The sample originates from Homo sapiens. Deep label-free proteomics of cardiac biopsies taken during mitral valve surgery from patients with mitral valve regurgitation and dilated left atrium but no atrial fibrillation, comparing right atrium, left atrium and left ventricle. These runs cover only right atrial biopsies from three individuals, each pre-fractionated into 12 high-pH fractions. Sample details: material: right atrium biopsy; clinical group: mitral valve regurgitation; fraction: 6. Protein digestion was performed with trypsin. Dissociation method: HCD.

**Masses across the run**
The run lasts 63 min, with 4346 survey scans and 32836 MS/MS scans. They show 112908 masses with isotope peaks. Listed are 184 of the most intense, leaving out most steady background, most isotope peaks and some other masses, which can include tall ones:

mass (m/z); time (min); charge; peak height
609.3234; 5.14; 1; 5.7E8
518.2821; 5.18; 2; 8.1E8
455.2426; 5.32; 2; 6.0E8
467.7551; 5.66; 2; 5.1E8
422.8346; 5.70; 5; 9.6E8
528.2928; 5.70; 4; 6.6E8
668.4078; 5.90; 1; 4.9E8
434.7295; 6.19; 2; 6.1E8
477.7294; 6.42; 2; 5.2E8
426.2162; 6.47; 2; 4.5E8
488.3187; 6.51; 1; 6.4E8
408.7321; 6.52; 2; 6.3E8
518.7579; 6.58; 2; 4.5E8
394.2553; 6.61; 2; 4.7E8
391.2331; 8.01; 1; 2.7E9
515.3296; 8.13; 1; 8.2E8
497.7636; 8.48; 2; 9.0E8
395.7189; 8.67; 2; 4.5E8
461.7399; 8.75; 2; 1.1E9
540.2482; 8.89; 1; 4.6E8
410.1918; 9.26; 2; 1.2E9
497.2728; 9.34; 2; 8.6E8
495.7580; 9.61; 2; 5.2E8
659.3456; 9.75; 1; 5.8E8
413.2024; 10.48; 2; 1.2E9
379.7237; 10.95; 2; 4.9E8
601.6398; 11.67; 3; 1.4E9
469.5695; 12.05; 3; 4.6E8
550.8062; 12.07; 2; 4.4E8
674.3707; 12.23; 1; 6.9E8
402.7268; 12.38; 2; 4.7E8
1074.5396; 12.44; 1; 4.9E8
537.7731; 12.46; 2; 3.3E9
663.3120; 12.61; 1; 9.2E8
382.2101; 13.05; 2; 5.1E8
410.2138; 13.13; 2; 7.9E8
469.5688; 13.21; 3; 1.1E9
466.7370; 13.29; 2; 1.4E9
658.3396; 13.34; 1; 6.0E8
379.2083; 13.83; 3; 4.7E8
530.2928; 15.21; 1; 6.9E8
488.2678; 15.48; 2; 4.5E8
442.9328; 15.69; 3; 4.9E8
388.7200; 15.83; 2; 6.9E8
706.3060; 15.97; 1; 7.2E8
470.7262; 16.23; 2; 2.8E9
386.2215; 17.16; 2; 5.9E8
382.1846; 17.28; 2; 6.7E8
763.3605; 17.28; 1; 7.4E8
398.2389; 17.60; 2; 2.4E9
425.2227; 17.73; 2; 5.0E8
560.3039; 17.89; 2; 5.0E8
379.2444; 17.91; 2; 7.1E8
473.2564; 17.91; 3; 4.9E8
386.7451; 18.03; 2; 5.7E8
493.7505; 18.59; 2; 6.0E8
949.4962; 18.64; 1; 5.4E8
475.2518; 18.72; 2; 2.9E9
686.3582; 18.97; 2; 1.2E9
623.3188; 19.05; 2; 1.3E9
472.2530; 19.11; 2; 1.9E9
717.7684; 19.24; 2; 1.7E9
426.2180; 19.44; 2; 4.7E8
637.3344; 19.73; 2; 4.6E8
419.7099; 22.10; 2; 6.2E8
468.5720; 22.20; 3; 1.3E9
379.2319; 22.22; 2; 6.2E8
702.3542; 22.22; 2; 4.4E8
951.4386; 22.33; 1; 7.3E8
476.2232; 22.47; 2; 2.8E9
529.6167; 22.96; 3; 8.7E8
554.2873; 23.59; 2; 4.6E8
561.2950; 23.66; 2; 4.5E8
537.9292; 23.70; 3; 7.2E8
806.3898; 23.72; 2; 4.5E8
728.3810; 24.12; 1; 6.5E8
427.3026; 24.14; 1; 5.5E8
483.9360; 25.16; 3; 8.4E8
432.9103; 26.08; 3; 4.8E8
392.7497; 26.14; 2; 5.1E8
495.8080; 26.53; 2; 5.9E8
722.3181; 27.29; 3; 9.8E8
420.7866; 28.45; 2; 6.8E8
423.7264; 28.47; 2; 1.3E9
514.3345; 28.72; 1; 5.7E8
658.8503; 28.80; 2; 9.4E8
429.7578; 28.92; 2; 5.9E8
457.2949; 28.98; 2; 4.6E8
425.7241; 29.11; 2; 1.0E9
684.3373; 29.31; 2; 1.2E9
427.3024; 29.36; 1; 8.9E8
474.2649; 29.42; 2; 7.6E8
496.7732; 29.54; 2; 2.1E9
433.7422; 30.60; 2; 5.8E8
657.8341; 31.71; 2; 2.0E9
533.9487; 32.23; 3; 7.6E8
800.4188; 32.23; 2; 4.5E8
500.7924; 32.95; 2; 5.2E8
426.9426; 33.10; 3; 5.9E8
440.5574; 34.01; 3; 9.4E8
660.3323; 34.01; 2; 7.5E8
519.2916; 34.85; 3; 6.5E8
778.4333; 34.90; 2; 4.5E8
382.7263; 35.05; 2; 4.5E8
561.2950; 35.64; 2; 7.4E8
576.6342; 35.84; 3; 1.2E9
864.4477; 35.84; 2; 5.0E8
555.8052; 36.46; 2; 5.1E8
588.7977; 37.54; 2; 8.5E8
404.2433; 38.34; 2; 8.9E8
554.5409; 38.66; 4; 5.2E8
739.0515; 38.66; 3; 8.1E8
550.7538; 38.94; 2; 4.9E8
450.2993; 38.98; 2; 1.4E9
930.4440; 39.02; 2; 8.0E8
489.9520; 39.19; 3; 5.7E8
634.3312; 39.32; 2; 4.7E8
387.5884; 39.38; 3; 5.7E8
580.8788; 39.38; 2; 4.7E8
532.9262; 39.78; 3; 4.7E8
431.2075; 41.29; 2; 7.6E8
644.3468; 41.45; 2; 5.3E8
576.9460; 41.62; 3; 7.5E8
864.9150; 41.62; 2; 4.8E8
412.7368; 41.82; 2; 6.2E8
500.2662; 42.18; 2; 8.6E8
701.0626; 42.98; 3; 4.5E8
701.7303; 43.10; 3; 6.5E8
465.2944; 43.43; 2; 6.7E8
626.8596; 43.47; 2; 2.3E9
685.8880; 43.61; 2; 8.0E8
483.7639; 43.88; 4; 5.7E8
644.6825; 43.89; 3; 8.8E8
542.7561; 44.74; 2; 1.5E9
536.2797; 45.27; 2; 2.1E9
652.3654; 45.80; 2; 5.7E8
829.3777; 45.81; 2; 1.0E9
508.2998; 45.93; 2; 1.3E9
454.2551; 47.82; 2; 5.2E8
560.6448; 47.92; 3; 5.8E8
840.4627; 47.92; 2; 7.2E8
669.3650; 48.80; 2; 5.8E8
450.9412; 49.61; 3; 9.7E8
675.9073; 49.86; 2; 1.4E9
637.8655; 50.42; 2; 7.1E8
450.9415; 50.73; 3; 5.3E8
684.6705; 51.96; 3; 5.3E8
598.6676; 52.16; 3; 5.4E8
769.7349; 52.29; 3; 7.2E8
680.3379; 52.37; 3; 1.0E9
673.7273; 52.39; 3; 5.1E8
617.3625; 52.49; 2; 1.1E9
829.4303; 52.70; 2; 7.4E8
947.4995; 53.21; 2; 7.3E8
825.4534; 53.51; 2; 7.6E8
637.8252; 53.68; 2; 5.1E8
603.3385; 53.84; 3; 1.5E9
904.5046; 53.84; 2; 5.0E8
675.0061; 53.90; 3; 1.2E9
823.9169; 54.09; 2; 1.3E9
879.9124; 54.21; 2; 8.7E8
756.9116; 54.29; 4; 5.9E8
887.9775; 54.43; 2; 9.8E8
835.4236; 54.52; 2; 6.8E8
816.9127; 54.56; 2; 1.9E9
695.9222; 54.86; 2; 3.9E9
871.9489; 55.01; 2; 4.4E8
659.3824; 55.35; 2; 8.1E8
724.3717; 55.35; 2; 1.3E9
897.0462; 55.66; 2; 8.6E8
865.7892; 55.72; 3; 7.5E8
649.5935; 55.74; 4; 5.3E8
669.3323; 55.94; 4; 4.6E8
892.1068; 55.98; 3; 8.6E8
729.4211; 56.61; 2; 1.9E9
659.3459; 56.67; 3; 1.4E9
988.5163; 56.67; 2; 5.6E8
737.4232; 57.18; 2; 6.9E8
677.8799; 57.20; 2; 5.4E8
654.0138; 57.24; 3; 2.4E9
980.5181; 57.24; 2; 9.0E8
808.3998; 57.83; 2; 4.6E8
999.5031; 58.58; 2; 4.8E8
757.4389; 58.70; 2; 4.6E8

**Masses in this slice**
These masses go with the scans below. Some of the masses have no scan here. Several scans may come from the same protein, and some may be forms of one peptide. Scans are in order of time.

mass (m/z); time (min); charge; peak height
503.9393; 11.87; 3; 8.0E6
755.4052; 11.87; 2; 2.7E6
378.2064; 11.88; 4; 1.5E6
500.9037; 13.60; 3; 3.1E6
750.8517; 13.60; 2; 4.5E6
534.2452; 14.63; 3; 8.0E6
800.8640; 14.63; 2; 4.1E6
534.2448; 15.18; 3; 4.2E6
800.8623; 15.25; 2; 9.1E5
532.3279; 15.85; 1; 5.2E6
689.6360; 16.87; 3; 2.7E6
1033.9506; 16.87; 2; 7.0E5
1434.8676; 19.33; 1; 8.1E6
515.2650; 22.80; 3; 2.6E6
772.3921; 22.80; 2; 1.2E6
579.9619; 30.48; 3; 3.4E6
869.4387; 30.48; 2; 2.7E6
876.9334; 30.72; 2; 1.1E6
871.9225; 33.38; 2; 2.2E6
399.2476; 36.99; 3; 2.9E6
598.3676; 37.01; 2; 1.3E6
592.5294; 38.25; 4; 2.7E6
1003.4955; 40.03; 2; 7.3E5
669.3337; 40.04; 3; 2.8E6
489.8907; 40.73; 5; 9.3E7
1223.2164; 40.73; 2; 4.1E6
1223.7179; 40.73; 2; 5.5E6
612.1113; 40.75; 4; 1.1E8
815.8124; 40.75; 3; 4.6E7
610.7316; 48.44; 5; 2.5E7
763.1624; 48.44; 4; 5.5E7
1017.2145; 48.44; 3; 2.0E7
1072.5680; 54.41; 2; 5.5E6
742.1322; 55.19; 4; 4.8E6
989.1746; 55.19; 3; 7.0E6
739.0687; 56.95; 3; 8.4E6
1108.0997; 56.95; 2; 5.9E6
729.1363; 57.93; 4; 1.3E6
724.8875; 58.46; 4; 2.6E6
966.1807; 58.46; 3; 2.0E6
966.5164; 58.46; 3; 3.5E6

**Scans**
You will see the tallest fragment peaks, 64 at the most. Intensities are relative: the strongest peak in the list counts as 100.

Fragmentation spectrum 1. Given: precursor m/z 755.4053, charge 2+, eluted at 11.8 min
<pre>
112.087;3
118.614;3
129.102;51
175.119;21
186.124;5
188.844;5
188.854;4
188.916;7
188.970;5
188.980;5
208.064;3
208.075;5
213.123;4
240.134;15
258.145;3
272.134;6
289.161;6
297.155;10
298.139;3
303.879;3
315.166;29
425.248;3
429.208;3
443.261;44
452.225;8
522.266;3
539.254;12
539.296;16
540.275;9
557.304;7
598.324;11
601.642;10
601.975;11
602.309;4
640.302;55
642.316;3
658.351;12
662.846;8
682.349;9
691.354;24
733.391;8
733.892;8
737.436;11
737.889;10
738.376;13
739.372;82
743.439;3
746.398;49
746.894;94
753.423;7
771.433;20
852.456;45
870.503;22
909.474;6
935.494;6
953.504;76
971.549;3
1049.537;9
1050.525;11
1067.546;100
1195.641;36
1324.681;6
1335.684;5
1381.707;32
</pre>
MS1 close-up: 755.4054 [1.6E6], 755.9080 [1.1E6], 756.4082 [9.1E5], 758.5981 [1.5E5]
Candidate: KGEKNTIVTSYNR
Probability correct: 0.99
Protein: Aconitate hydratase, mitochondrial (ACO2, Q99798)
Marked peaks:
1067.546 → y9
746.894 → prec-NH3++
739.372 → y6
953.504 → y8
640.302 → y5
746.398 → prec-H2O++
852.456 → y7
443.261 → b4
1195.641 → y10
1381.707 → y12
315.166 → b3
691.354 → y12++
870.503 → b8
175.119 → y1
771.433 → b7
539.296 → b5-H2O
240.134 → internal EK-H2O
539.254 → y4
658.351 → b6
598.324 → y10++
1050.525 → y9-NH3
297.155 → b3-H2O
540.275 → b5-NH3
1049.537 → y9-H2O
682.349 → y12-H2O++
452.225 → y3
662.846 → y11++
753.423 → b7-H2O
557.304 → b5
935.494 → y8-H2O
289.161 → y2
272.134 → y2-NH3
1324.681 → y11
1335.684 → b12
186.124 → b2
743.439 → a7
112.087 → R-NH3 immonium
971.549 → b9
298.139 → b3-NH3
258.145 → internal EK
429.208 → internal GEKN
425.248 → b4-H2O

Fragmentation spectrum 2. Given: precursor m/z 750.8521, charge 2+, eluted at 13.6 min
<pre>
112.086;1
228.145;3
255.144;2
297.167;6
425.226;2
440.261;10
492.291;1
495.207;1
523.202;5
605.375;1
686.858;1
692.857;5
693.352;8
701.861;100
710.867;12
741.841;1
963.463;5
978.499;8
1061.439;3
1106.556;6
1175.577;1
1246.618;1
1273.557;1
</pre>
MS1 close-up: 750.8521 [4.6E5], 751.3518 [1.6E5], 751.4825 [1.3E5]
Candidate: RAS[+79.9663]GAPSAGPEPAPR
Probability correct: 0.90
Protein: Perilipin-1 (PLIN1, O60240)
Marked peaks:
701.861 → prec-H3PO4++
440.261 → y4
978.499 → y10
297.167 → b3-H3PO4
1106.556 → y12
963.463 → b11-H3PO4
523.202 → b5
228.145 → b2
1061.439 → b11
425.226 → b5-H3PO4
255.144 → y2-NH3
1175.577 → y13-H3PO4
1273.557 → y13
495.207 → a5
741.841 → prec-H2O++
112.086 → R-NH3 immonium
1246.618 → y14-H3PO4

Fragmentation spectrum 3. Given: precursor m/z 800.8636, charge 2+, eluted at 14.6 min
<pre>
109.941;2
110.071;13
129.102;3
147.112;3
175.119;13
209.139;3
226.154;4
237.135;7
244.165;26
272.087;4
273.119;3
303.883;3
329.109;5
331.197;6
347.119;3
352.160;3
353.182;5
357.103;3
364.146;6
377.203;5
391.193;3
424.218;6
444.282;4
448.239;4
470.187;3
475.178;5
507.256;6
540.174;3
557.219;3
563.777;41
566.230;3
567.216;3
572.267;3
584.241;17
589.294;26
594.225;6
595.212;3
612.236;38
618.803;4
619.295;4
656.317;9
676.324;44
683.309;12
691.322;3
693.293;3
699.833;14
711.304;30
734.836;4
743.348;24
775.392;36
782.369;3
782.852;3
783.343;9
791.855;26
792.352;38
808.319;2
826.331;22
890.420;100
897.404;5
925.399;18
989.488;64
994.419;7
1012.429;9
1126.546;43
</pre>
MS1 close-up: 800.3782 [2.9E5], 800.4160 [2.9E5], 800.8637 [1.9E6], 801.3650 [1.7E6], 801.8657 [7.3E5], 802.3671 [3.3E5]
Candidate: DSSGQHVDVSPTSQ[+0.9840]R
Probability correct: 0.98
Protein: Aconitate hydratase, mitochondrial (ACO2, Q99798)
Marked peaks:
890.420 → y8
989.488 → y9
676.324 → y6
1126.546 → y10
563.777 → y10++
792.352 → prec-NH3++
612.236 → b6
775.392 → y7
711.304 → b7
589.294 → y5
791.855 → prec-H2O++
743.348 → y14++
826.331 → b8
925.399 → b9
584.241 → a6
699.833 → y13++
110.071 → H immonium
175.119 → y1
683.309 → a7
1012.429 → b10
656.317 → y12++
237.135 → internal HV
994.419 → b10-H2O
594.225 → b6-H2O
329.109 → b4-H2O
475.178 → b5
897.404 → a9
618.803 → y11-H2O++
272.087 → b3-H2O
734.836 → y14-NH3++
619.295 → y11-NH3++
209.139 → internal HV-CO
595.212 → b6-NH3
273.119 → internal SGQ
391.193 → y3
691.322 → y13-NH3++
693.293 → b7-H2O
352.160 → internal HVD
572.267 → y5-NH3
347.119 → b4
808.319 → b8-H2O

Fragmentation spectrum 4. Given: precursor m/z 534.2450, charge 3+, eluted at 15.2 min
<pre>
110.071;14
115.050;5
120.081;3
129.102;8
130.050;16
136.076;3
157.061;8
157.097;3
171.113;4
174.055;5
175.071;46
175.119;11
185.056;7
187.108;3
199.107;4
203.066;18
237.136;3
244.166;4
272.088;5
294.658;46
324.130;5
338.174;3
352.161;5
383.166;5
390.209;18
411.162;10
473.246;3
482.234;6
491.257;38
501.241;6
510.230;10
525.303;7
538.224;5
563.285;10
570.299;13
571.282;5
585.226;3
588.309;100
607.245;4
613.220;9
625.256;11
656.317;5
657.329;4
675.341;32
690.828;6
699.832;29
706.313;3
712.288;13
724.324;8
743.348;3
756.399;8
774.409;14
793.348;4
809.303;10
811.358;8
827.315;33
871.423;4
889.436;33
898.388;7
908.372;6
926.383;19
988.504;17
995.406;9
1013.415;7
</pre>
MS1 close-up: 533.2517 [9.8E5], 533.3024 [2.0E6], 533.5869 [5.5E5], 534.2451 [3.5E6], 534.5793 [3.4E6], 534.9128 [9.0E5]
Same neutral mass as scan 3, at another charge. A modification may sit on another residue here, which would move the fragments between the two sites. Shared peaks include scan 3's y1, y12++, y13++ and y14++.
Candidate: DSSGQ[+0.9840]HVDVSPTSQR
Probability correct: 0.95
Protein: Aconitate hydratase, mitochondrial (ACO2, Q99798)
Marked peaks:
588.309 → y5
294.658 → y5++
175.071 → a2
491.257 → y4
889.436 → y8
827.315 → b8
675.341 → y6
699.832 → y13++
926.383 → b9
390.209 → y3
203.066 → b2
988.504 → y9
774.409 → y7
110.071 → H immonium
570.299 → y5-H2O
712.288 → b7
175.119 → y1
411.162 → internal SGQ[+0.9840]H
563.285 → y10++
809.303 → b8-H2O
995.406 → b10-H2O
613.220 → b6
756.399 → y7-H2O
1013.415 → b10
898.388 → a9
185.056 → b2-H2O
690.828 → y13-H2O++
908.372 → b9-H2O
324.130 → internal GQ[+0.9840]H
571.282 → y5-NH3
656.317 → y12++
272.088 → b3-H2O
352.161 → internal HVD
171.113 → internal PT-CO
657.329 → y6-H2O
871.423 → y8-H2O
199.107 → internal PT
338.174 → y6++
237.136 → internal HV
743.348 → y14++
473.246 → y4-H2O
585.226 → a6
187.108 → internal VS

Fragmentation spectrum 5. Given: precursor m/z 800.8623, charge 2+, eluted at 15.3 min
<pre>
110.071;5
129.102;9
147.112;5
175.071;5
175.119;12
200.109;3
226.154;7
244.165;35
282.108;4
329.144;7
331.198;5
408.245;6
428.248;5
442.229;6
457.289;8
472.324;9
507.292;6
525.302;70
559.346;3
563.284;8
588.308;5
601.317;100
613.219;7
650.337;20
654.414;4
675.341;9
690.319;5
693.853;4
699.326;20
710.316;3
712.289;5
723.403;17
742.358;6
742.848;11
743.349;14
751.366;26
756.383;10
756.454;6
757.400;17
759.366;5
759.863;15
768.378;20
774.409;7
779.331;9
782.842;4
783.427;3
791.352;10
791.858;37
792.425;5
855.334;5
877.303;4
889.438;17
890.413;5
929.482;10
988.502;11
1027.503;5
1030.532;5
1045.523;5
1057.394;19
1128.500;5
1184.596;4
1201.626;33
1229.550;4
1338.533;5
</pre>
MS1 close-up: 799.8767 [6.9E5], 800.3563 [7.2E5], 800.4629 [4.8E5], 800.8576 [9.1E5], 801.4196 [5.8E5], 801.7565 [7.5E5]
Same neutral mass as scan 4, at another charge and at about the same time. Recurring here: that scan's y1, y5, y6, y7, y8, y9, y10++ and y14++.
Candidate: DSSGQ[+0.9840]HVDVSPTSQR
Probability correct: 0.95
Protein: Aconitate hydratase, mitochondrial (ACO2, Q99798)
Marked peaks:
791.858 → prec-H2O++
889.438 → y8
743.349 → y14++
175.119 → y1
988.502 → y9
675.341 → y6
563.284 → y10++
774.409 → y7
613.219 → b6
588.308 → y5
110.071 → H immonium
712.289 → b7
175.071 → a2

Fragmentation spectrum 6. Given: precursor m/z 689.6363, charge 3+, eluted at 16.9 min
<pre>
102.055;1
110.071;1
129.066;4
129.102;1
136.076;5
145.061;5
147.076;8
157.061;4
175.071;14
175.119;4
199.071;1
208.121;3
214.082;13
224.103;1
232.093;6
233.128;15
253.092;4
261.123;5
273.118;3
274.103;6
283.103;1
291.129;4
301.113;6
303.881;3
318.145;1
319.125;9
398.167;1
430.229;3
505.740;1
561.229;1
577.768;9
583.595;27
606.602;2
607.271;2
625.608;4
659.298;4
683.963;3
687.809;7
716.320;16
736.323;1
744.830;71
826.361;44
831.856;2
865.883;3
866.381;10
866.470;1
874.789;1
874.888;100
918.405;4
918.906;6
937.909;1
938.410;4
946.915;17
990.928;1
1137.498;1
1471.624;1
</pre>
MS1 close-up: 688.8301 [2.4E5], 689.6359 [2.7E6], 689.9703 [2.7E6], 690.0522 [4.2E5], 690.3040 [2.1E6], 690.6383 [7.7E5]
Candidate: SSGSPYGGGYGSGGGSGGYGSRR
Probability correct: 0.99
Protein: Heterogeneous nuclear ribonucleoprotein A3 (HNRNPA3, P51991)
Marked peaks:
874.888 → y19++
744.830 → y17++
826.361 → y18++
946.915 → y21++
716.320 → y16++
233.128 → internal PY-CO
175.071 → b2
214.082 → b3-H2O
866.381 → y19-NH3++
319.125 → b4
577.768 → y13++
147.076 → a2
687.809 → y15++
232.093 → b3
301.113 → b4-H2O
918.906 → y20++ 13C
136.076 → Y immonium
261.123 → internal PY
145.061 → internal SG
918.405 → y20++
175.119 → y1
659.298 → y14++
157.061 → b2-H2O
291.129 → a4
938.410 → y21-NH3++
683.963 → prec-NH3+++
865.883 → y19-H2O++
937.909 → y21-H2O++
561.229 → b6-H2O
318.145 → internal PYG
736.323 → y17-NH3++
1137.498 → y13-NH3
505.740 → y11++
1471.624 → y17-NH3
398.167 → b5-H2O

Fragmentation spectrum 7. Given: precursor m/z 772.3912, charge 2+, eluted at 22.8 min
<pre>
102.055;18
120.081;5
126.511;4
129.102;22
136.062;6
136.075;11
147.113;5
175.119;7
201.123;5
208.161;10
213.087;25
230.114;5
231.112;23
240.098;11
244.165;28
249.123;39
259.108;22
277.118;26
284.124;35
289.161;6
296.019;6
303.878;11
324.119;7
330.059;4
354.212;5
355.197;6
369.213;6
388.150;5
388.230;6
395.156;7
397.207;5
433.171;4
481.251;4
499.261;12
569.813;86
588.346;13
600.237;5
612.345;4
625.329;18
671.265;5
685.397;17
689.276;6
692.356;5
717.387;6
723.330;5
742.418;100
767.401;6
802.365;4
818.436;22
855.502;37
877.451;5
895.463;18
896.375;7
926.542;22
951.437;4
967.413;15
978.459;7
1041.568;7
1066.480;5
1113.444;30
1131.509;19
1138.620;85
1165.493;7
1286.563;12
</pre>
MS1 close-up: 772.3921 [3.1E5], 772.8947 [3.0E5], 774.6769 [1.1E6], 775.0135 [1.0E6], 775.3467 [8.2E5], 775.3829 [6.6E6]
Candidate: EFEPDAIGGGAKQPK
Probability correct: 0.99
Protein: Sec1 family domain-containing protein 2 (SCFD2, Q8WU76)
Marked peaks:
742.418 → y8
569.813 → y12++
1138.620 → y12
249.123 → a2
855.502 → y9
284.124 → internal PDA
244.165 → y2
277.118 → b2
213.087 → internal PD
926.542 → y10
129.102 → y1-H2O
259.108 → b2-H2O
102.055 → a1
625.329 → y13-H2O++
685.397 → y7
1041.568 → y11
689.276 → b6
355.197 → y3-NH3
120.081 → F immonium
354.212 → y3-H2O
671.265 → b6-H2O
388.150 → b3-H2O
397.207 → internal PDAI
147.113 → y1
802.365 → b7

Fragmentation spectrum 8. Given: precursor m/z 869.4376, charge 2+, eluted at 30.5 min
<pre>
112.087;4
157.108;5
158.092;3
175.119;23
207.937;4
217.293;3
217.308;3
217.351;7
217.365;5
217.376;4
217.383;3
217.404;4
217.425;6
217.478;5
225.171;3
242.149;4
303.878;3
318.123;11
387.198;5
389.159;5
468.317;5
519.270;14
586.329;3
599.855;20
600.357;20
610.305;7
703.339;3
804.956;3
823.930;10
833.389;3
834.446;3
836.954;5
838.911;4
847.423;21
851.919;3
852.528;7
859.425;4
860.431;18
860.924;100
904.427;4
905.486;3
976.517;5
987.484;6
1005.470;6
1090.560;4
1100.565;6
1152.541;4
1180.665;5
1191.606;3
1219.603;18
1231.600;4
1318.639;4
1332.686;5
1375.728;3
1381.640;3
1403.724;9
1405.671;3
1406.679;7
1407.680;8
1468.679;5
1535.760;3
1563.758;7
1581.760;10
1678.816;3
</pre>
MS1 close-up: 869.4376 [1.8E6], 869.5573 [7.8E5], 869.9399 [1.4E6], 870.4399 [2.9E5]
Candidate: RLSTQFTAANELAC[+57.0215]R
Probability correct: 0.99
Protein: Perilipin-1 (PLIN1, O60240)
Marked peaks:
860.924 → prec-NH3++
175.119 → y1
1219.603 → b11
860.431 → prec-H2O++
519.270 → y4
318.123 → y2-NH3
1581.760 → y14
1403.724 → b13
610.305 → b11++
1563.758 → b14
1005.470 → y9
1332.686 → b12
1468.679 → y13
157.108 → y1-H2O
389.159 → y3-NH3
976.517 → b9
904.427 → y8
112.087 → R-NH3 immonium
1152.541 → y10
1090.560 → b10
1191.606 → a11
586.329 → b5
1375.728 → a13
833.389 → y7
158.092 → y1-NH3
905.486 → b8
1535.760 → a14
1381.640 → y12
834.446 → b7

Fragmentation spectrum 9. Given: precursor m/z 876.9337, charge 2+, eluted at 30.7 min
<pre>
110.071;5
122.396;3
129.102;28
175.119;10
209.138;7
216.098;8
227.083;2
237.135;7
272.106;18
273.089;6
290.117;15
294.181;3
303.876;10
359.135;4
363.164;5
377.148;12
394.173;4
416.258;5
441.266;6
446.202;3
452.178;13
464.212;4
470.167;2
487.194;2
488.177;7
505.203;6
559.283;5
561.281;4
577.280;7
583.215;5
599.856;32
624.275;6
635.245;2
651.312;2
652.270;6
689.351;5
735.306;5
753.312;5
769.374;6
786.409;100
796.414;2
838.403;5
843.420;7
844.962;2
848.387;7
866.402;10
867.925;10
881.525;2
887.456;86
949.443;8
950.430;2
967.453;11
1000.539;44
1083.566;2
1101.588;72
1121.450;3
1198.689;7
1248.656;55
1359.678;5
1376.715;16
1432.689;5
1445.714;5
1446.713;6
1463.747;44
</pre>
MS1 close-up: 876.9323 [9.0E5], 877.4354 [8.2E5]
Candidate: unidentified

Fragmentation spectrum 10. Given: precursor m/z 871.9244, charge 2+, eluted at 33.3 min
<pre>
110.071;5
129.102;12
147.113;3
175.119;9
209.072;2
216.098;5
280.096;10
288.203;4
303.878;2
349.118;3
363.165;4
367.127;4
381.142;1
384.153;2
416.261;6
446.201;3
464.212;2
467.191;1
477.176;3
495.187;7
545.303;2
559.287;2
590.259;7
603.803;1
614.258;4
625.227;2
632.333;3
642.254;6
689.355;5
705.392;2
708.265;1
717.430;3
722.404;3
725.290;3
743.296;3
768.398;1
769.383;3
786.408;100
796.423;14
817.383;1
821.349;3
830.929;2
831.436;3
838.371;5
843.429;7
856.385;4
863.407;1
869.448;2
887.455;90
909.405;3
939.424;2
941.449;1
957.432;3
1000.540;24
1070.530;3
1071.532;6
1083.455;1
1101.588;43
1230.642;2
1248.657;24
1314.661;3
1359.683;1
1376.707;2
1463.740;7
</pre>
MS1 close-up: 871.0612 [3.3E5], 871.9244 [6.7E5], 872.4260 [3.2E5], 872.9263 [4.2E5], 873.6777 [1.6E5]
Candidate: C[+47.9847]KSQFTITPGSEQIR
Probability correct: 0.90
Protein: Aconitate hydratase, mitochondrial (ACO2, Q99798)
Marked peaks:
786.408 → y7
887.455 → y8
1101.588 → y10
1248.657 → y11
1000.540 → y9
796.423 → y14++
280.096 → b2
175.119 → y1
1463.740 → y13
495.187 → b4
416.261 → y3
642.254 → b5
838.371 → b7-H2O
216.098 → internal SQ
689.355 → y6
288.203 → y2
363.165 → internal SQF
614.258 → a5
367.127 → b3
856.385 → b7
632.333 → y5
725.290 → b6-H2O
957.432 → b8
769.383 → y7-NH3
477.176 → b4-H2O
349.118 → b3-H2O
743.296 → b6
545.303 → y4
869.448 → y8-H2O
939.424 → b8-H2O
1376.707 → y12
625.227 → b5-NH3
1230.642 → y11-H2O
464.212 → internal SQFT
768.398 → y7-H2O
863.407 → prec-NH3++
467.191 → a4
1359.683 → y12-NH3

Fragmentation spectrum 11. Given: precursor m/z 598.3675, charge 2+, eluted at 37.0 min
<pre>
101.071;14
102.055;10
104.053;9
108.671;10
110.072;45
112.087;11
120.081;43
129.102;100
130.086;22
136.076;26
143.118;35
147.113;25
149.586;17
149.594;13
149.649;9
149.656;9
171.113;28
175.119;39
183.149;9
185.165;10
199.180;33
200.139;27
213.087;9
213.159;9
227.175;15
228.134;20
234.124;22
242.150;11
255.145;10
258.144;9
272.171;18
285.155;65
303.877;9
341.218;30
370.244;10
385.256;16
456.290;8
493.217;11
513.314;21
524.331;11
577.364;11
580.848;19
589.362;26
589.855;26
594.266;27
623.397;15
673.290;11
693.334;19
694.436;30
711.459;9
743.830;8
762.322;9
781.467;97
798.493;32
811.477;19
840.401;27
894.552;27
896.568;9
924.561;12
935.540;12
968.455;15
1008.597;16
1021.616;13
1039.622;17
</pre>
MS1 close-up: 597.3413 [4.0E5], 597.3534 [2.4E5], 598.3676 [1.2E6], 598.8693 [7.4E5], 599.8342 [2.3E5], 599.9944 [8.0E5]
Candidate: GLNISAVRLPR
Probability correct: 0.99
Protein: Eukaryotic translation initiation factor 4B (EIF4B, P23588)
Marked peaks:
781.467 → y7-NH3
285.155 → b3
175.119 → y1
143.118 → a2
798.493 → y7
694.436 → y6-NH3
341.218 → internal LNI
171.113 → b2
200.139 → internal LN-CO
894.552 → y8-NH3
589.855 → prec-NH3++
589.362 → prec-H2O++
513.314 → y9++
228.134 → internal LN
811.477 → b8
272.171 → y2
385.256 → y3
1008.597 → y9-NH3
623.397 → y5-NH3
1021.616 → b10
924.561 → b9
524.331 → y4-NH3
112.087 → R-NH3 immonium
255.145 → y2-NH3
258.144 → internal SAV
896.568 → a9
711.459 → y6
456.290 → y8++

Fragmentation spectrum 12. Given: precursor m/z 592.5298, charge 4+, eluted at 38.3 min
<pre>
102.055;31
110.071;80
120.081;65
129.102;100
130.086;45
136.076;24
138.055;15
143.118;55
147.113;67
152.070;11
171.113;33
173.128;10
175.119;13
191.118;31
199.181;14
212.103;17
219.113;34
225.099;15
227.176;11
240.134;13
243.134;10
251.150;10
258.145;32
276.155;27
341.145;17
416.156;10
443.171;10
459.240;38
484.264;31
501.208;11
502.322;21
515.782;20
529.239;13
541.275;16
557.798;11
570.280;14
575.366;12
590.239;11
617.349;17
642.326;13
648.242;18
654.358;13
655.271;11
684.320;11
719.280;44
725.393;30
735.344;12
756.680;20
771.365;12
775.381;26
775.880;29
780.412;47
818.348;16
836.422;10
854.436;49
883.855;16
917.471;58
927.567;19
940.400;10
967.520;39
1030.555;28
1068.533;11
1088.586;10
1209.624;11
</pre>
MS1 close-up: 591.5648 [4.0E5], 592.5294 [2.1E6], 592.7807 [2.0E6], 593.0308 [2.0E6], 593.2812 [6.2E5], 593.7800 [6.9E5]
Candidate: VAM[+15.9949]SHFEP[+15.9949]NEYIHYDLLEK
Probability correct: 0.65
Protein: Aconitate hydratase, mitochondrial (ACO2, Q99798), if the peptide is right
Marked peaks:
129.102 → y1-H2O
110.071 → H immonium
147.113 → y1
120.081 → F immonium
917.471 → y7
143.118 → a2
780.412 → y6
130.086 → y1-NH3
459.240 → y7++
171.113 → b2
258.145 → y2-H2O
102.055 → E immonium
775.880 → y12++ 13C
1030.555 → y8
276.155 → y2
775.381 → y12++
136.076 → Y immonium
502.322 → y4
515.782 → y8++
756.680 → y18+++
617.349 → y5
818.348 → b7
225.099 → internal SH
199.181 → internal LL-CO
529.239 → internal IHYD
227.176 → internal LL
501.208 → internal SHFE
416.156 → internal HYD
443.171 → internal AM[+15.9949]SH
243.134 → internal LE
251.150 → internal IH

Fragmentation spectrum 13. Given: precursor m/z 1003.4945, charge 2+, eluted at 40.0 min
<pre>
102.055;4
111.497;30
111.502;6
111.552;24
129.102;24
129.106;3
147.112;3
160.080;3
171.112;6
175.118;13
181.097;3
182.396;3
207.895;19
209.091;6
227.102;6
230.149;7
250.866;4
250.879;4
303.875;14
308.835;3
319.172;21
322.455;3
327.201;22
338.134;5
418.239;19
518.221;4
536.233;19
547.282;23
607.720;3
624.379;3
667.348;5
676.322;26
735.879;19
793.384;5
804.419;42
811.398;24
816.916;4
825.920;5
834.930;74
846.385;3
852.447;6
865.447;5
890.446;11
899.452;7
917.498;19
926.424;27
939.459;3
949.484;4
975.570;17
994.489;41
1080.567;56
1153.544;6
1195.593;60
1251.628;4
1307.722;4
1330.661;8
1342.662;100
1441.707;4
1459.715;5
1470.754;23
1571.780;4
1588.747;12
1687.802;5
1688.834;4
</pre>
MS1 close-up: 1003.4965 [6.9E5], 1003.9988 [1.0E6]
Candidate: [-17.0265]-QPEPTKFDYLKEEVGSR
Probability correct: 0.99
Protein: Arginine-hydroxylase NDUFAF5, mitochondrial (NDUFAF5, Q5TEU4)
Marked peaks:
1342.662 → y11
834.930 → y14++
1195.593 → y10
1080.567 → y9
804.419 → y7
994.489 → prec-H2O++
926.424 → b8
676.322 → y6
811.398 → b7
547.282 → y5
1470.754 → y12
327.201 → internal PTK
319.172 → y3
418.239 → y4
536.233 → b5
917.498 → y8
735.879 → y12++
175.118 → y1
1588.747 → b13
890.446 → y15-H2O++
1330.661 → b11
899.452 → y15++
230.149 → internal TK
227.102 → internal PE
209.091 → b2
1687.802 → b14
1459.715 → b12
793.384 → b7-H2O
338.134 → b3
825.920 → y14-H2O++
518.221 → b5-H2O
1441.707 → b12-H2O
102.055 → E immonium
939.459 → y16-NH3++
181.097 → a2

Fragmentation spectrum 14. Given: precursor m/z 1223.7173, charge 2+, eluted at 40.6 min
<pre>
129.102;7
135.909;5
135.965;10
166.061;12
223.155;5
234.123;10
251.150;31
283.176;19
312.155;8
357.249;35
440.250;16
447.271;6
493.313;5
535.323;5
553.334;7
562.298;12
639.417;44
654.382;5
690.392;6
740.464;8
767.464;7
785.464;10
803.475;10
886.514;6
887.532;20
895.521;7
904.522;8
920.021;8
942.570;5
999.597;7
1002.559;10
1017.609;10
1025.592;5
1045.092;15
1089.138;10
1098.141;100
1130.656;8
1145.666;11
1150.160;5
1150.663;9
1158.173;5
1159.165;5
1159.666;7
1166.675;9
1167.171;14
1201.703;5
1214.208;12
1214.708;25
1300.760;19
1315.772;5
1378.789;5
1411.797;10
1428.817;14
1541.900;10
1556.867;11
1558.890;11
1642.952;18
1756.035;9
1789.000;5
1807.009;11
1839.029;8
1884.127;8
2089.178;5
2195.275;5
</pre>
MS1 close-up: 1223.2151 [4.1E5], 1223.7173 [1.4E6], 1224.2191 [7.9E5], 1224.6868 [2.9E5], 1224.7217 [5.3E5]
Candidate: IHPVDKLTIQGLKDFTPGKPLK isolated at M+1
Probability correct: 0.99
Protein: Aconitate hydratase, mitochondrial (ACO2, Q99798)
Marked peaks:
1098.141 → y20++
639.417 → y6
357.249 → y3
251.150 → b2
1214.708 → prec-NH3++
887.532 → y8
283.176 → internal PGK
1300.760 → y12
1642.952 → y15
440.250 → internal PVDK
1045.092 → b19++
1428.817 → y13
1167.171 → y21++ 13C
562.298 → b5
1214.208 → prec-H2O++
1558.890 → b14
1807.009 → b16
1145.666 → b10
1411.797 → y13-NH3
803.475 → b7
1089.138 → y20-H2O++
1541.900 → y14
1017.609 → b9
1002.559 → y9
785.464 → b7-H2O
1756.035 → y16
1150.663 → b21++ 13C
1166.675 → y21++
740.464 → y7
1130.656 → y10
312.155 → internal PVD
1884.127 → y17
904.522 → b8
553.334 → internal PVDKL
999.597 → b9-H2O
129.102 → y1-H2O
690.392 → b6
447.271 → b4
886.514 → b8-H2O
1789.000 → b16-H2O
1315.772 → b12
2195.275 → y20
2089.178 → b19
942.570 → y17++
654.382 → internal PVDKLT
223.155 → a2
493.313 → internal PGKPL
1150.160 → b21++

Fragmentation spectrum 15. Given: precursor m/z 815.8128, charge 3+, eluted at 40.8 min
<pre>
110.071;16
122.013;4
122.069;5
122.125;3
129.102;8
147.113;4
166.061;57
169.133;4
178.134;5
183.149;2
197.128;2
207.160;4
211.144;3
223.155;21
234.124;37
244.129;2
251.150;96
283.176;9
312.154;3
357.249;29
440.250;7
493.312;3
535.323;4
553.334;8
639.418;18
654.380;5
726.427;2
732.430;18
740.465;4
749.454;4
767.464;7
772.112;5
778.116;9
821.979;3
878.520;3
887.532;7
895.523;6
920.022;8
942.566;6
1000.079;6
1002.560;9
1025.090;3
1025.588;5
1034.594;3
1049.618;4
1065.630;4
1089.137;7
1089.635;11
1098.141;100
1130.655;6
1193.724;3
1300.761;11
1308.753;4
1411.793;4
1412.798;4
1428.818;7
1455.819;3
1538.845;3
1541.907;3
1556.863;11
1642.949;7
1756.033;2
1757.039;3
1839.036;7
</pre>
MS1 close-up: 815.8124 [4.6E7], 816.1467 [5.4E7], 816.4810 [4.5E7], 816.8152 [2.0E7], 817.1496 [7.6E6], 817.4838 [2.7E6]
Candidate: IHPVDKLTIQGLKDFTPGKPLK
Probability correct: 0.99
Protein: Aconitate hydratase, mitochondrial (ACO2, Q99798)
Marked peaks:
1098.141 → y20++
251.150 → b2
357.249 → y3
223.155 → a2
639.418 → y6
732.430 → y20+++
110.071 → H immonium
1089.635 → y20-NH3++
1300.761 → y12
1002.560 → y9
283.176 → internal PGK
778.116 → y21+++
553.334 → internal PVDKL
129.102 → y1-H2O
887.532 → y8
1428.818 → y13
1089.137 → y20-H2O++
440.250 → internal PVDK
1642.949 → y15
1130.655 → y10
1000.079 → y18++
942.566 → y17++
654.380 → internal PVDKLT
147.113 → y1
1049.618 → y19++
740.465 → y7
1412.798 → y13-NH3 13C
1411.793 → y13-NH3
169.133 → internal PV-CO
312.154 → internal PVD
878.520 → y16++
211.144 → internal PL
493.312 → internal PGKPL
1541.907 → y14
821.979 → y15++
1757.039 → y16 13C
1756.033 → y16
244.129 → internal DK
183.149 → internal PL-CO
197.128 → internal PV

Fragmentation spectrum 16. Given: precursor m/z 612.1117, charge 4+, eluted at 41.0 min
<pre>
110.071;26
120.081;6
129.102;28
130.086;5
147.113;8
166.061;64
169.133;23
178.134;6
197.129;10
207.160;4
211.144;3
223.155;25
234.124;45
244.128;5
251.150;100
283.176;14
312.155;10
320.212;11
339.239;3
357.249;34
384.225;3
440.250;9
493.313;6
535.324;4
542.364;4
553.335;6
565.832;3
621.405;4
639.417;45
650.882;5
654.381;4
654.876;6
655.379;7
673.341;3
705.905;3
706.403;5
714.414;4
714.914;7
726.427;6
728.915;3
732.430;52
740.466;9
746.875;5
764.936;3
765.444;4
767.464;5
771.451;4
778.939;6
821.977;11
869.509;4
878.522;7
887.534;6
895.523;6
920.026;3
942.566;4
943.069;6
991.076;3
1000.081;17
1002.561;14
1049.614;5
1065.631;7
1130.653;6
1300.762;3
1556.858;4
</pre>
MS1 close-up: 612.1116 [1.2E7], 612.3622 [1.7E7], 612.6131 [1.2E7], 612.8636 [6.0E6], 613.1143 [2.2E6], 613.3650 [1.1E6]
Same neutral mass as scan 15, in a different charge state and at about the same time. Recurring here: scan 15's y10, y12, y15++, y16++, y17++, y18++, y19++ and y20+++.
Candidate: IHPVDKLTIQGLKDFTPGKPLK
Probability correct: 0.99
Protein: Aconitate hydratase, mitochondrial (ACO2, Q99798)
Marked peaks:
251.150 → b2
732.430 → y20+++
639.417 → y6
357.249 → y3
129.102 → y1-H2O
110.071 → H immonium
223.155 → a2
169.133 → internal PV-CO
1000.081 → y18++
1002.561 → y9
283.176 → internal PGK
821.977 → y15++
320.212 → y6++
197.129 → internal PV
312.155 → internal PVD
440.250 → internal PVDK
740.466 → y7
147.113 → y1
878.522 → y16++
714.914 → y13++
887.534 → y8
1130.653 → y10
943.069 → y17++ 13C
493.313 → internal PGKPL
553.335 → internal PVDKL
120.081 → F immonium
130.086 → y1-NH3
706.403 → y13-NH3++
244.128 → internal DK
650.882 → y12++
1049.614 → y19++
654.381 → internal PVDKLT
771.451 → y14++
942.566 → y17++
542.364 → y5
705.905 → y13-H2O++
1300.762 → y12
339.239 → y3-H2O
211.144 → internal PL
565.832 → y10++
991.076 → y18-H2O++
384.225 → internal TPGK

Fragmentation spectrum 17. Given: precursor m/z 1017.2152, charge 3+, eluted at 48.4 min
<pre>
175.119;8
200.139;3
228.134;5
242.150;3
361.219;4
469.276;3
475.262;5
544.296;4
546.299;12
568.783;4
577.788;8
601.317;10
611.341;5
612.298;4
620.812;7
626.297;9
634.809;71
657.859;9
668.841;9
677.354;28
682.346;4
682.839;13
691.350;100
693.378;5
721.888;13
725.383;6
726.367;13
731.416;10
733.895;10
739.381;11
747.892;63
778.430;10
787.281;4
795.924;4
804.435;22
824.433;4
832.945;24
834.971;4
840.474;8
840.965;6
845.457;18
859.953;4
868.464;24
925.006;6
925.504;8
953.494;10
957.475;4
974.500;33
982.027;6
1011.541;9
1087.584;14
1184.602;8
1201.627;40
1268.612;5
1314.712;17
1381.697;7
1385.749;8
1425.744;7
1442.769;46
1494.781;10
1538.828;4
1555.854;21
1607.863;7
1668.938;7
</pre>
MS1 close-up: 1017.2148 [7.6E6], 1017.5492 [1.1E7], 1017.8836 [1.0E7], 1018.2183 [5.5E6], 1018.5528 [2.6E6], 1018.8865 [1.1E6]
Candidate: FRGHLDNISNNLLIGAINIENGKANSVR
Probability correct: 0.99
Protein: Aconitate hydratase, mitochondrial (ACO2, Q99798)
Marked peaks:
691.350 → b12++
634.809 → b11++
747.892 → b13++
1442.769 → y14
1201.627 → y11
974.500 → y9
868.464 → b16++
832.945 → b15++
804.435 → b14++
1555.854 → y15
845.457 → y8
1314.712 → y12
1087.584 → y10
726.367 → b6
682.839 → b12-NH3++
721.888 → y14++
546.299 → y5
739.381 → b13-NH3++
778.430 → y15++
601.317 → y11++
731.416 → y7
1494.781 → b13
953.494 → b8
626.297 → b11-NH3++
657.859 → y12++
1011.541 → prec-NH3+++
1385.749 → y13
925.504 → a8
1184.602 → y11-NH3
175.119 → y1
577.788 → b10++
1607.863 → b14
1381.697 → b12
1425.744 → y14-NH3
1668.938 → y16
982.027 → b18++
925.006 → b17++
475.262 → y4
693.378 → y13++
1268.612 → b11
228.134 → internal NI
611.341 → b5
859.953 → b16-NH3++
795.924 → b14-NH3++
544.296 → y10++
824.433 → b15-NH3++
682.346 → b12-H2O++
568.783 → b10-H2O++
1538.828 → y15-NH3
834.971 → y16++
361.219 → y3
957.475 → y9-NH3
200.139 → internal KA
242.150 → internal IGA

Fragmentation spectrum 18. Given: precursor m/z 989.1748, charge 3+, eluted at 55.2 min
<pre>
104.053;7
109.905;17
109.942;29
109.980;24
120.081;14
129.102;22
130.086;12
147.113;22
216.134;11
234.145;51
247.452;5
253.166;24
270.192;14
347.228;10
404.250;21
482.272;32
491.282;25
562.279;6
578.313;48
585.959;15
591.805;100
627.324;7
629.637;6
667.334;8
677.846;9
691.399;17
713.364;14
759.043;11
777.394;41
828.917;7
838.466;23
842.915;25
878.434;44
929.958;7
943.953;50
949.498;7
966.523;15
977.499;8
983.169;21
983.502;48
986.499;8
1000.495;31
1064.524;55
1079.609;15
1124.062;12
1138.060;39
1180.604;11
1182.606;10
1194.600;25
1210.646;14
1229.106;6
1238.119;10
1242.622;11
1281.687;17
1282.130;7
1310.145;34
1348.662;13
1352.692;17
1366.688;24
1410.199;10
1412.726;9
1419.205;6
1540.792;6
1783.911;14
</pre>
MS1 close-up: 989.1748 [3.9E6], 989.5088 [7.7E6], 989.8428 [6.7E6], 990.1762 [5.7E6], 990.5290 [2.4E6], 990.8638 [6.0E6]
Candidate: LRPDRVAMQDATAQMAMLQFISSGLSK
Probability correct: 0.99
Protein: Aconitate hydratase, mitochondrial (ACO2, Q99798)
Marked peaks:
591.805 → b10++
1064.524 → b19++
234.145 → y2
943.953 → b17++
578.313 → y6
983.502 → prec-NH3+++
878.434 → b16++
777.394 → b14++
1138.060 → b20++
1310.145 → b24++
482.272 → b4
1000.495 → b18++
842.915 → b15++
491.282 → y5
1194.600 → b21++
253.166 → b2-NH3
1366.688 → b25++
838.466 → y8
129.102 → y1-H2O
147.113 → y1
983.169 → prec-H2O+++
404.250 → y4
691.399 → y7
1281.687 → y12
1079.609 → y10
966.523 → y9
1783.911 → y17
713.364 → b13++
1210.646 → y11
270.192 → b2
120.081 → F immonium
1348.662 → y25++
130.086 → y1-NH3
216.134 → y2-H2O
1242.622 → y23++
1182.606 → b10
347.228 → y3
1410.199 → b26++
1238.119 → b22++
1412.726 → y13
677.846 → b12++
627.324 → b11++
949.498 → y9-NH3
104.053 → M immonium
1540.792 → y14
1229.106 → b22-H2O++

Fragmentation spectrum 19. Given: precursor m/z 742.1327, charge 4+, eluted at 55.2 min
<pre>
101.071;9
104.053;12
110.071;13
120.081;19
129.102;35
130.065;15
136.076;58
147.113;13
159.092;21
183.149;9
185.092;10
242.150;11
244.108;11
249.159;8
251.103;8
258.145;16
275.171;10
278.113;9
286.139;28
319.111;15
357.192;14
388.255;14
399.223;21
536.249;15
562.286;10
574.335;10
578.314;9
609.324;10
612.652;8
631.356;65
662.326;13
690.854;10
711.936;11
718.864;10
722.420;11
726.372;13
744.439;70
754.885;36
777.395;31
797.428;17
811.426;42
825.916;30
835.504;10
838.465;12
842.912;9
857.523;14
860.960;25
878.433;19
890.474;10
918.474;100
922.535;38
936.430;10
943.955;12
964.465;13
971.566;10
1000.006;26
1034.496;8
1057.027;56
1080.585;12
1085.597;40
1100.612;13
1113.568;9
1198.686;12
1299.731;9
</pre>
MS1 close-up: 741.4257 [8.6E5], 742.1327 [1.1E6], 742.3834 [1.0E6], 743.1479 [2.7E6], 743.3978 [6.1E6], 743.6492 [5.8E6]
Same neutral mass as scan 18, at another charge and at about the same time. Recurring here: that scan's b14++, b15++, b16++, b17++, y1, y6 and y8.
Candidate: LRPDRVAMQDATAQMAMLQFISSGLSK
Probability correct: 0.90
Protein: Aconitate hydratase, mitochondrial (ACO2, Q99798)
Marked peaks:
129.102 → y1-H2O
777.395 → b14++
120.081 → F immonium
878.433 → b16++
147.113 → y1
838.465 → y8
943.955 → b17++
104.053 → M immonium
578.314 → y6
842.912 → b15++
101.071 → Q immonium

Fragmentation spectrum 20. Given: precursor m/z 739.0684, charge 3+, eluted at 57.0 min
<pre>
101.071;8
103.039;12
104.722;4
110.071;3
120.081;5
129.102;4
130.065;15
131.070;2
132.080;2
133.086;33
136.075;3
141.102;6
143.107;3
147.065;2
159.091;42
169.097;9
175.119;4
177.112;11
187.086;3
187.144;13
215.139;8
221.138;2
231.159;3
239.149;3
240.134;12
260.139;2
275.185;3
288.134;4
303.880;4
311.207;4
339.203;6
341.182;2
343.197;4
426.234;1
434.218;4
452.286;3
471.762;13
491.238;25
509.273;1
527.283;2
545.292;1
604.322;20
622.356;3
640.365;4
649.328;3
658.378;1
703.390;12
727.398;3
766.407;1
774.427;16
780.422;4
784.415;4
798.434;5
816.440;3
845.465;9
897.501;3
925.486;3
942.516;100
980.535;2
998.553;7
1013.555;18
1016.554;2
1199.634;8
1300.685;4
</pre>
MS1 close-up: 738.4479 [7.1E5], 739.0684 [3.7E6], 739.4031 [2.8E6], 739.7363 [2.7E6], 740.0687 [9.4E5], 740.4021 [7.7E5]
Candidate: TLQTTISAVTWAPAAVLGMAGR
Probability correct: 0.99
Protein: Perilipin-1 (PLIN1, O60240)
Marked peaks:
942.516 → y10
159.091 → W immonium
491.238 → y5
604.322 → y6
1013.555 → y11
774.427 → y8
187.144 → a2
471.762 → y10++
703.390 → y7
240.134 → internal APA
169.097 → internal AP
845.465 → y9
101.071 → Q immonium
215.139 → b2
1199.634 → y12
998.553 → b10-H2O
141.102 → internal AP-CO
339.203 → internal PAAV
798.434 → b8-H2O
288.134 → internal TW
1300.685 → y13
640.365 → b6-H2O
434.218 → y4
343.197 → b3
175.119 → y1
727.398 → b7-H2O
816.440 → b8
452.286 → internal PAAVL
897.501 → b9-H2O
925.486 → y10-NH3
260.139 → internal TW-CO
527.283 → b5-H2O
1016.554 → b10
658.378 → b6
426.234 → b4-H2O
545.292 → b5

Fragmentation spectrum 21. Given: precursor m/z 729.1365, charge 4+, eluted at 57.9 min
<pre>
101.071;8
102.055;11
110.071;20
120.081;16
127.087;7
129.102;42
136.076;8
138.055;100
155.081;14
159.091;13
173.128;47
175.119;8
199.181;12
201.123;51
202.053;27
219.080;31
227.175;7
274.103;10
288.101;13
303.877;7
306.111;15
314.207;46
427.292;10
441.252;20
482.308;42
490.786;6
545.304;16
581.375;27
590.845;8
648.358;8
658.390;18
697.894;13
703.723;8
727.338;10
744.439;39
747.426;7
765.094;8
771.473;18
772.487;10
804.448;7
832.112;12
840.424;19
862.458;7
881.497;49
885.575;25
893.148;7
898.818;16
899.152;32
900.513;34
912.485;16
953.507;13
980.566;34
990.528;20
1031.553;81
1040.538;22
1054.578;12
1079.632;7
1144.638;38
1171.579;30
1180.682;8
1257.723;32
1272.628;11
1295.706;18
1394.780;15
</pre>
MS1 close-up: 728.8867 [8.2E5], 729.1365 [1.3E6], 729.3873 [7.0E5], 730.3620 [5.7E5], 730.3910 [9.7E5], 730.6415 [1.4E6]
Candidate: AM[+15.9949]SLSDALKGVTDNVVDTVVHYVPLPR isolated at M+1
Probability correct: 0.99
Protein: Perilipin-1 (PLIN1, O60240)
Marked peaks:
881.497 → y7
482.308 → y4
744.439 → y6
980.566 → y8
899.152 → y25+++ 13C
219.080 → b2
581.375 → y5
110.071 → H immonium
990.528 → y18++
441.252 → y7++
1295.706 → y11
912.485 → y16++
898.818 → y25+++
306.111 → b3
1394.780 → y12
155.081 → b2-CH4SO
697.894 → y12++
953.507 → y17-NH3++
288.101 → b3-H2O
1054.578 → y19++
832.112 → y23+++
274.103 → internal SDA
175.119 → y1
136.076 → Y immonium
590.845 → y10++
1180.682 → y10
648.358 → y11++
1079.632 → y9
747.426 → y13++
804.448 → y14++
490.786 → y8++

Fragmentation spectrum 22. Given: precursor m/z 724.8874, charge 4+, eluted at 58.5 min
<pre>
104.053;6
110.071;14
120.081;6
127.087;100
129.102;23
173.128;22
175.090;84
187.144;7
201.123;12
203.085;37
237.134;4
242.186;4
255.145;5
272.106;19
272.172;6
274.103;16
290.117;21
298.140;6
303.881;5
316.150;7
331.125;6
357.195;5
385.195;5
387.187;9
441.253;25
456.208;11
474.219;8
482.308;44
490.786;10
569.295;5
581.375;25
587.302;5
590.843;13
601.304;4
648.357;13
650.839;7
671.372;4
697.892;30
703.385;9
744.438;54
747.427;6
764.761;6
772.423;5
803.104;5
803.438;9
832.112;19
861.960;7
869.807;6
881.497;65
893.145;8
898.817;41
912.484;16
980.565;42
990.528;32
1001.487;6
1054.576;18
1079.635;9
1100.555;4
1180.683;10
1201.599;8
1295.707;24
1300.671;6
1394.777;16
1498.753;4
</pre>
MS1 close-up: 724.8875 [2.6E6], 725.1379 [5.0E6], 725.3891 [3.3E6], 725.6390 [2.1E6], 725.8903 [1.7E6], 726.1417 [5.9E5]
Candidate: AMSLSDALKGVTDNVVDTVVHYVPLPR
Probability correct: 0.99
Protein: Perilipin-1 (PLIN1, O60240)
Marked peaks:
175.090 → a2
881.497 → y7
744.438 → y6
482.308 → y4
980.565 → y8
898.817 → y25+++
203.085 → b2
990.528 → y18++
697.892 → y12++
441.253 → y7++
581.375 → y5
1295.707 → y11
173.128 → internal SL-CO
290.117 → b3
832.112 → y23+++
272.106 → b3-H2O
1054.576 → y19++
274.103 → internal SDA
912.484 → y16++
1394.777 → y12
110.071 → H immonium
648.357 → y11++
590.843 → y10++
201.123 → internal SL
1180.683 → y10
490.786 → y8++
1079.635 → y9
387.187 → internal LSDA
803.438 → y22+++ 13C
703.385 → y19+++
316.150 → internal LSD
861.960 → y15++
298.140 → internal LSD-H2O
272.172 → y2
869.807 → y24+++
104.053 → M immonium
331.125 → internal TDN
747.427 → y13++
764.761 → y21+++
255.145 → y2-NH3
803.104 → y22+++
242.186 → internal LK
237.134 → internal VH

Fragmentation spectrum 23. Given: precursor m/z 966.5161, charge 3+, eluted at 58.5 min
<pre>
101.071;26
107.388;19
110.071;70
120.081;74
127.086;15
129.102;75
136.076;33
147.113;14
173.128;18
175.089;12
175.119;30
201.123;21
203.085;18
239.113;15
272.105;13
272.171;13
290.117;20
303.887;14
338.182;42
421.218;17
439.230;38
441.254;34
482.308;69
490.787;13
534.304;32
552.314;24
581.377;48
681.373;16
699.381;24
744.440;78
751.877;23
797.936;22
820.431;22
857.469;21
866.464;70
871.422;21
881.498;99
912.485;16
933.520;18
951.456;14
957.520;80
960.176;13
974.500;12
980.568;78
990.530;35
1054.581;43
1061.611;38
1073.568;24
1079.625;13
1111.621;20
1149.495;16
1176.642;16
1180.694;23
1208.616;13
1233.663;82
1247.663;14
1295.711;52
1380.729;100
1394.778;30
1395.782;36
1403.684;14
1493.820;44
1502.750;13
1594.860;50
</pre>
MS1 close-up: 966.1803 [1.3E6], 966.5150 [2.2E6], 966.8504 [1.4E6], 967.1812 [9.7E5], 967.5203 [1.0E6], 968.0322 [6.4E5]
Candidate: AMSLSDALKGVTDNVVDTVVHYVPLPR isolated at M+1
Probability correct: 0.99
Protein: Perilipin-1 (PLIN1, O60240)
Marked peaks:
881.498 → y7
980.568 → y8
744.440 → y6
110.071 → H immonium
482.308 → y4
1295.711 → y11
581.377 → y5
1054.581 → y19++
1395.782 → y12 13C
990.530 → y18++
441.254 → y7++
136.076 → Y immonium
1394.778 → y12
175.119 → y1
1073.568 → b11
751.877 → b15++
1180.694 → y10
201.123 → internal SL
290.117 → b3
203.085 → b2
173.128 → internal SL-CO
912.485 → y16++
1247.663 → y23++
1403.684 → b14
272.171 → y2
272.105 → b3-H2O
1502.750 → b15
490.787 → y8++
960.176 → prec-H2O+++
175.089 → a2
974.500 → b10

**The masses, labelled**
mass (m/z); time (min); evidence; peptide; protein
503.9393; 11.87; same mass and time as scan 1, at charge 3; KGEKNTIVTSYNR; ACO2
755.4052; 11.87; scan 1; KGEKNTIVTSYNR; ACO2
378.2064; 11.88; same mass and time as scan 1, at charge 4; KGEKNTIVTSYNR; ACO2
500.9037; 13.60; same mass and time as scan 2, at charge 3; RAS[+79.9663]GAPSAGPEPAPR; PLIN1
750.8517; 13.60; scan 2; RAS[+79.9663]GAPSAGPEPAPR; PLIN1
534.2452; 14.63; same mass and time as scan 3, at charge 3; DSSGQHVDVSPTSQ[+0.9840]R; ACO2
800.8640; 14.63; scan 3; DSSGQHVDVSPTSQ[+0.9840]R; ACO2
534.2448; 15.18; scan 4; DSSGQ[+0.9840]HVDVSPTSQR; ACO2
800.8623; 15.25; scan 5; DSSGQ[+0.9840]HVDVSPTSQR; ACO2
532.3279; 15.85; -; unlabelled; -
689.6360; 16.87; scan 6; SSGSPYGGGYGSGGGSGGYGSRR; HNRNPA3
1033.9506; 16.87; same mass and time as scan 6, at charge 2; SSGSPYGGGYGSGGGSGGYGSRR; HNRNPA3
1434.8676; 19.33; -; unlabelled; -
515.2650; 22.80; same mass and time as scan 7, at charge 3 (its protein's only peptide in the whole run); EFEPDAIGGGAKQPK; SCFD2 (rests on one peptide)
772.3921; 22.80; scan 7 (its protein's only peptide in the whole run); EFEPDAIGGGAKQPK; SCFD2 (rests on one peptide)
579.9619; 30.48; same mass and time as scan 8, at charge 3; RLSTQFTAANELAC[+57.0215]R; PLIN1
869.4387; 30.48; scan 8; RLSTQFTAANELAC[+57.0215]R; PLIN1
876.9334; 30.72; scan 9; unlabelled; -
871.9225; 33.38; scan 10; C[+47.9847]KSQFTITPGSEQIR; ACO2
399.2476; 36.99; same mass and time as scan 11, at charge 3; GLNISAVRLPR; EIF4B
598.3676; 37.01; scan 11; GLNISAVRLPR; EIF4B
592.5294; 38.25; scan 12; VAM[+15.9949]SHFEP[+15.9949]NEYIHYDLLEK (uncertain); ACO2, if the peptide is right
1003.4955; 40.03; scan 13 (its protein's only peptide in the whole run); [-17.0265]-QPEPTKFDYLKEEVGSR; NDUFAF5 (rests on one peptide)
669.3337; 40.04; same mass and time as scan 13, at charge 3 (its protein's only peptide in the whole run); [-17.0265]-QPEPTKFDYLKEEVGSR; NDUFAF5 (rests on one peptide)
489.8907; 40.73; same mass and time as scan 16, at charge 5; IHPVDKLTIQGLKDFTPGKPLK; ACO2
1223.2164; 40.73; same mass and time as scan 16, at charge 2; IHPVDKLTIQGLKDFTPGKPLK; ACO2
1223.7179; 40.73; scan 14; IHPVDKLTIQGLKDFTPGKPLK isolated at M+1; ACO2
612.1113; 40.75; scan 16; IHPVDKLTIQGLKDFTPGKPLK; ACO2
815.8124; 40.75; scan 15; IHPVDKLTIQGLKDFTPGKPLK; ACO2
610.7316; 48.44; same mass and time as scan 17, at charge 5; FRGHLDNISNNLLIGAINIENGKANSVR; ACO2
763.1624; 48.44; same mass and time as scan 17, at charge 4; FRGHLDNISNNLLIGAINIENGKANSVR; ACO2
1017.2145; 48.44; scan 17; FRGHLDNISNNLLIGAINIENGKANSVR; ACO2
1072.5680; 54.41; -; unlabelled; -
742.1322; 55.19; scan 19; LRPDRVAMQDATAQMAMLQFISSGLSK; ACO2
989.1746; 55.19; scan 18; LRPDRVAMQDATAQMAMLQFISSGLSK; ACO2
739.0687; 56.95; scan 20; TLQTTISAVTWAPAAVLGMAGR; PLIN1
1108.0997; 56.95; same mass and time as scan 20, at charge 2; TLQTTISAVTWAPAAVLGMAGR; PLIN1
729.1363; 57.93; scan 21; AM[+15.9949]SLSDALKGVTDNVVDTVVHYVPLPR isolated at M+1; PLIN1
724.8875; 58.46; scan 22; AMSLSDALKGVTDNVVDTVVHYVPLPR; PLIN1
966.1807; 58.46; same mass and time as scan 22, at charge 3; AMSLSDALKGVTDNVVDTVVHYVPLPR; PLIN1
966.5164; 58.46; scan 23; AMSLSDALKGVTDNVVDTVVHYVPLPR isolated at M+1; PLIN1

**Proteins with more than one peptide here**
- Scans 1, 3, 4, 5, 10, 14, 15, 16, 17, 18 and 19: 6 peptides of Aconitate hydratase, mitochondrial (ACO2, Q99798). These scans cover residues 91-117, 410-424, 462-474, 550-564, 606-633 and 718-739 of its 780 residues. Scan 12 may belong here too.
- Scans 2, 8, 20, 21, 22 and 23: 4 peptides of Perilipin-1 (PLIN1, O60240). These scans cover residues 79-93, 342-363, 380-406 and 434-448 of its 522 residues.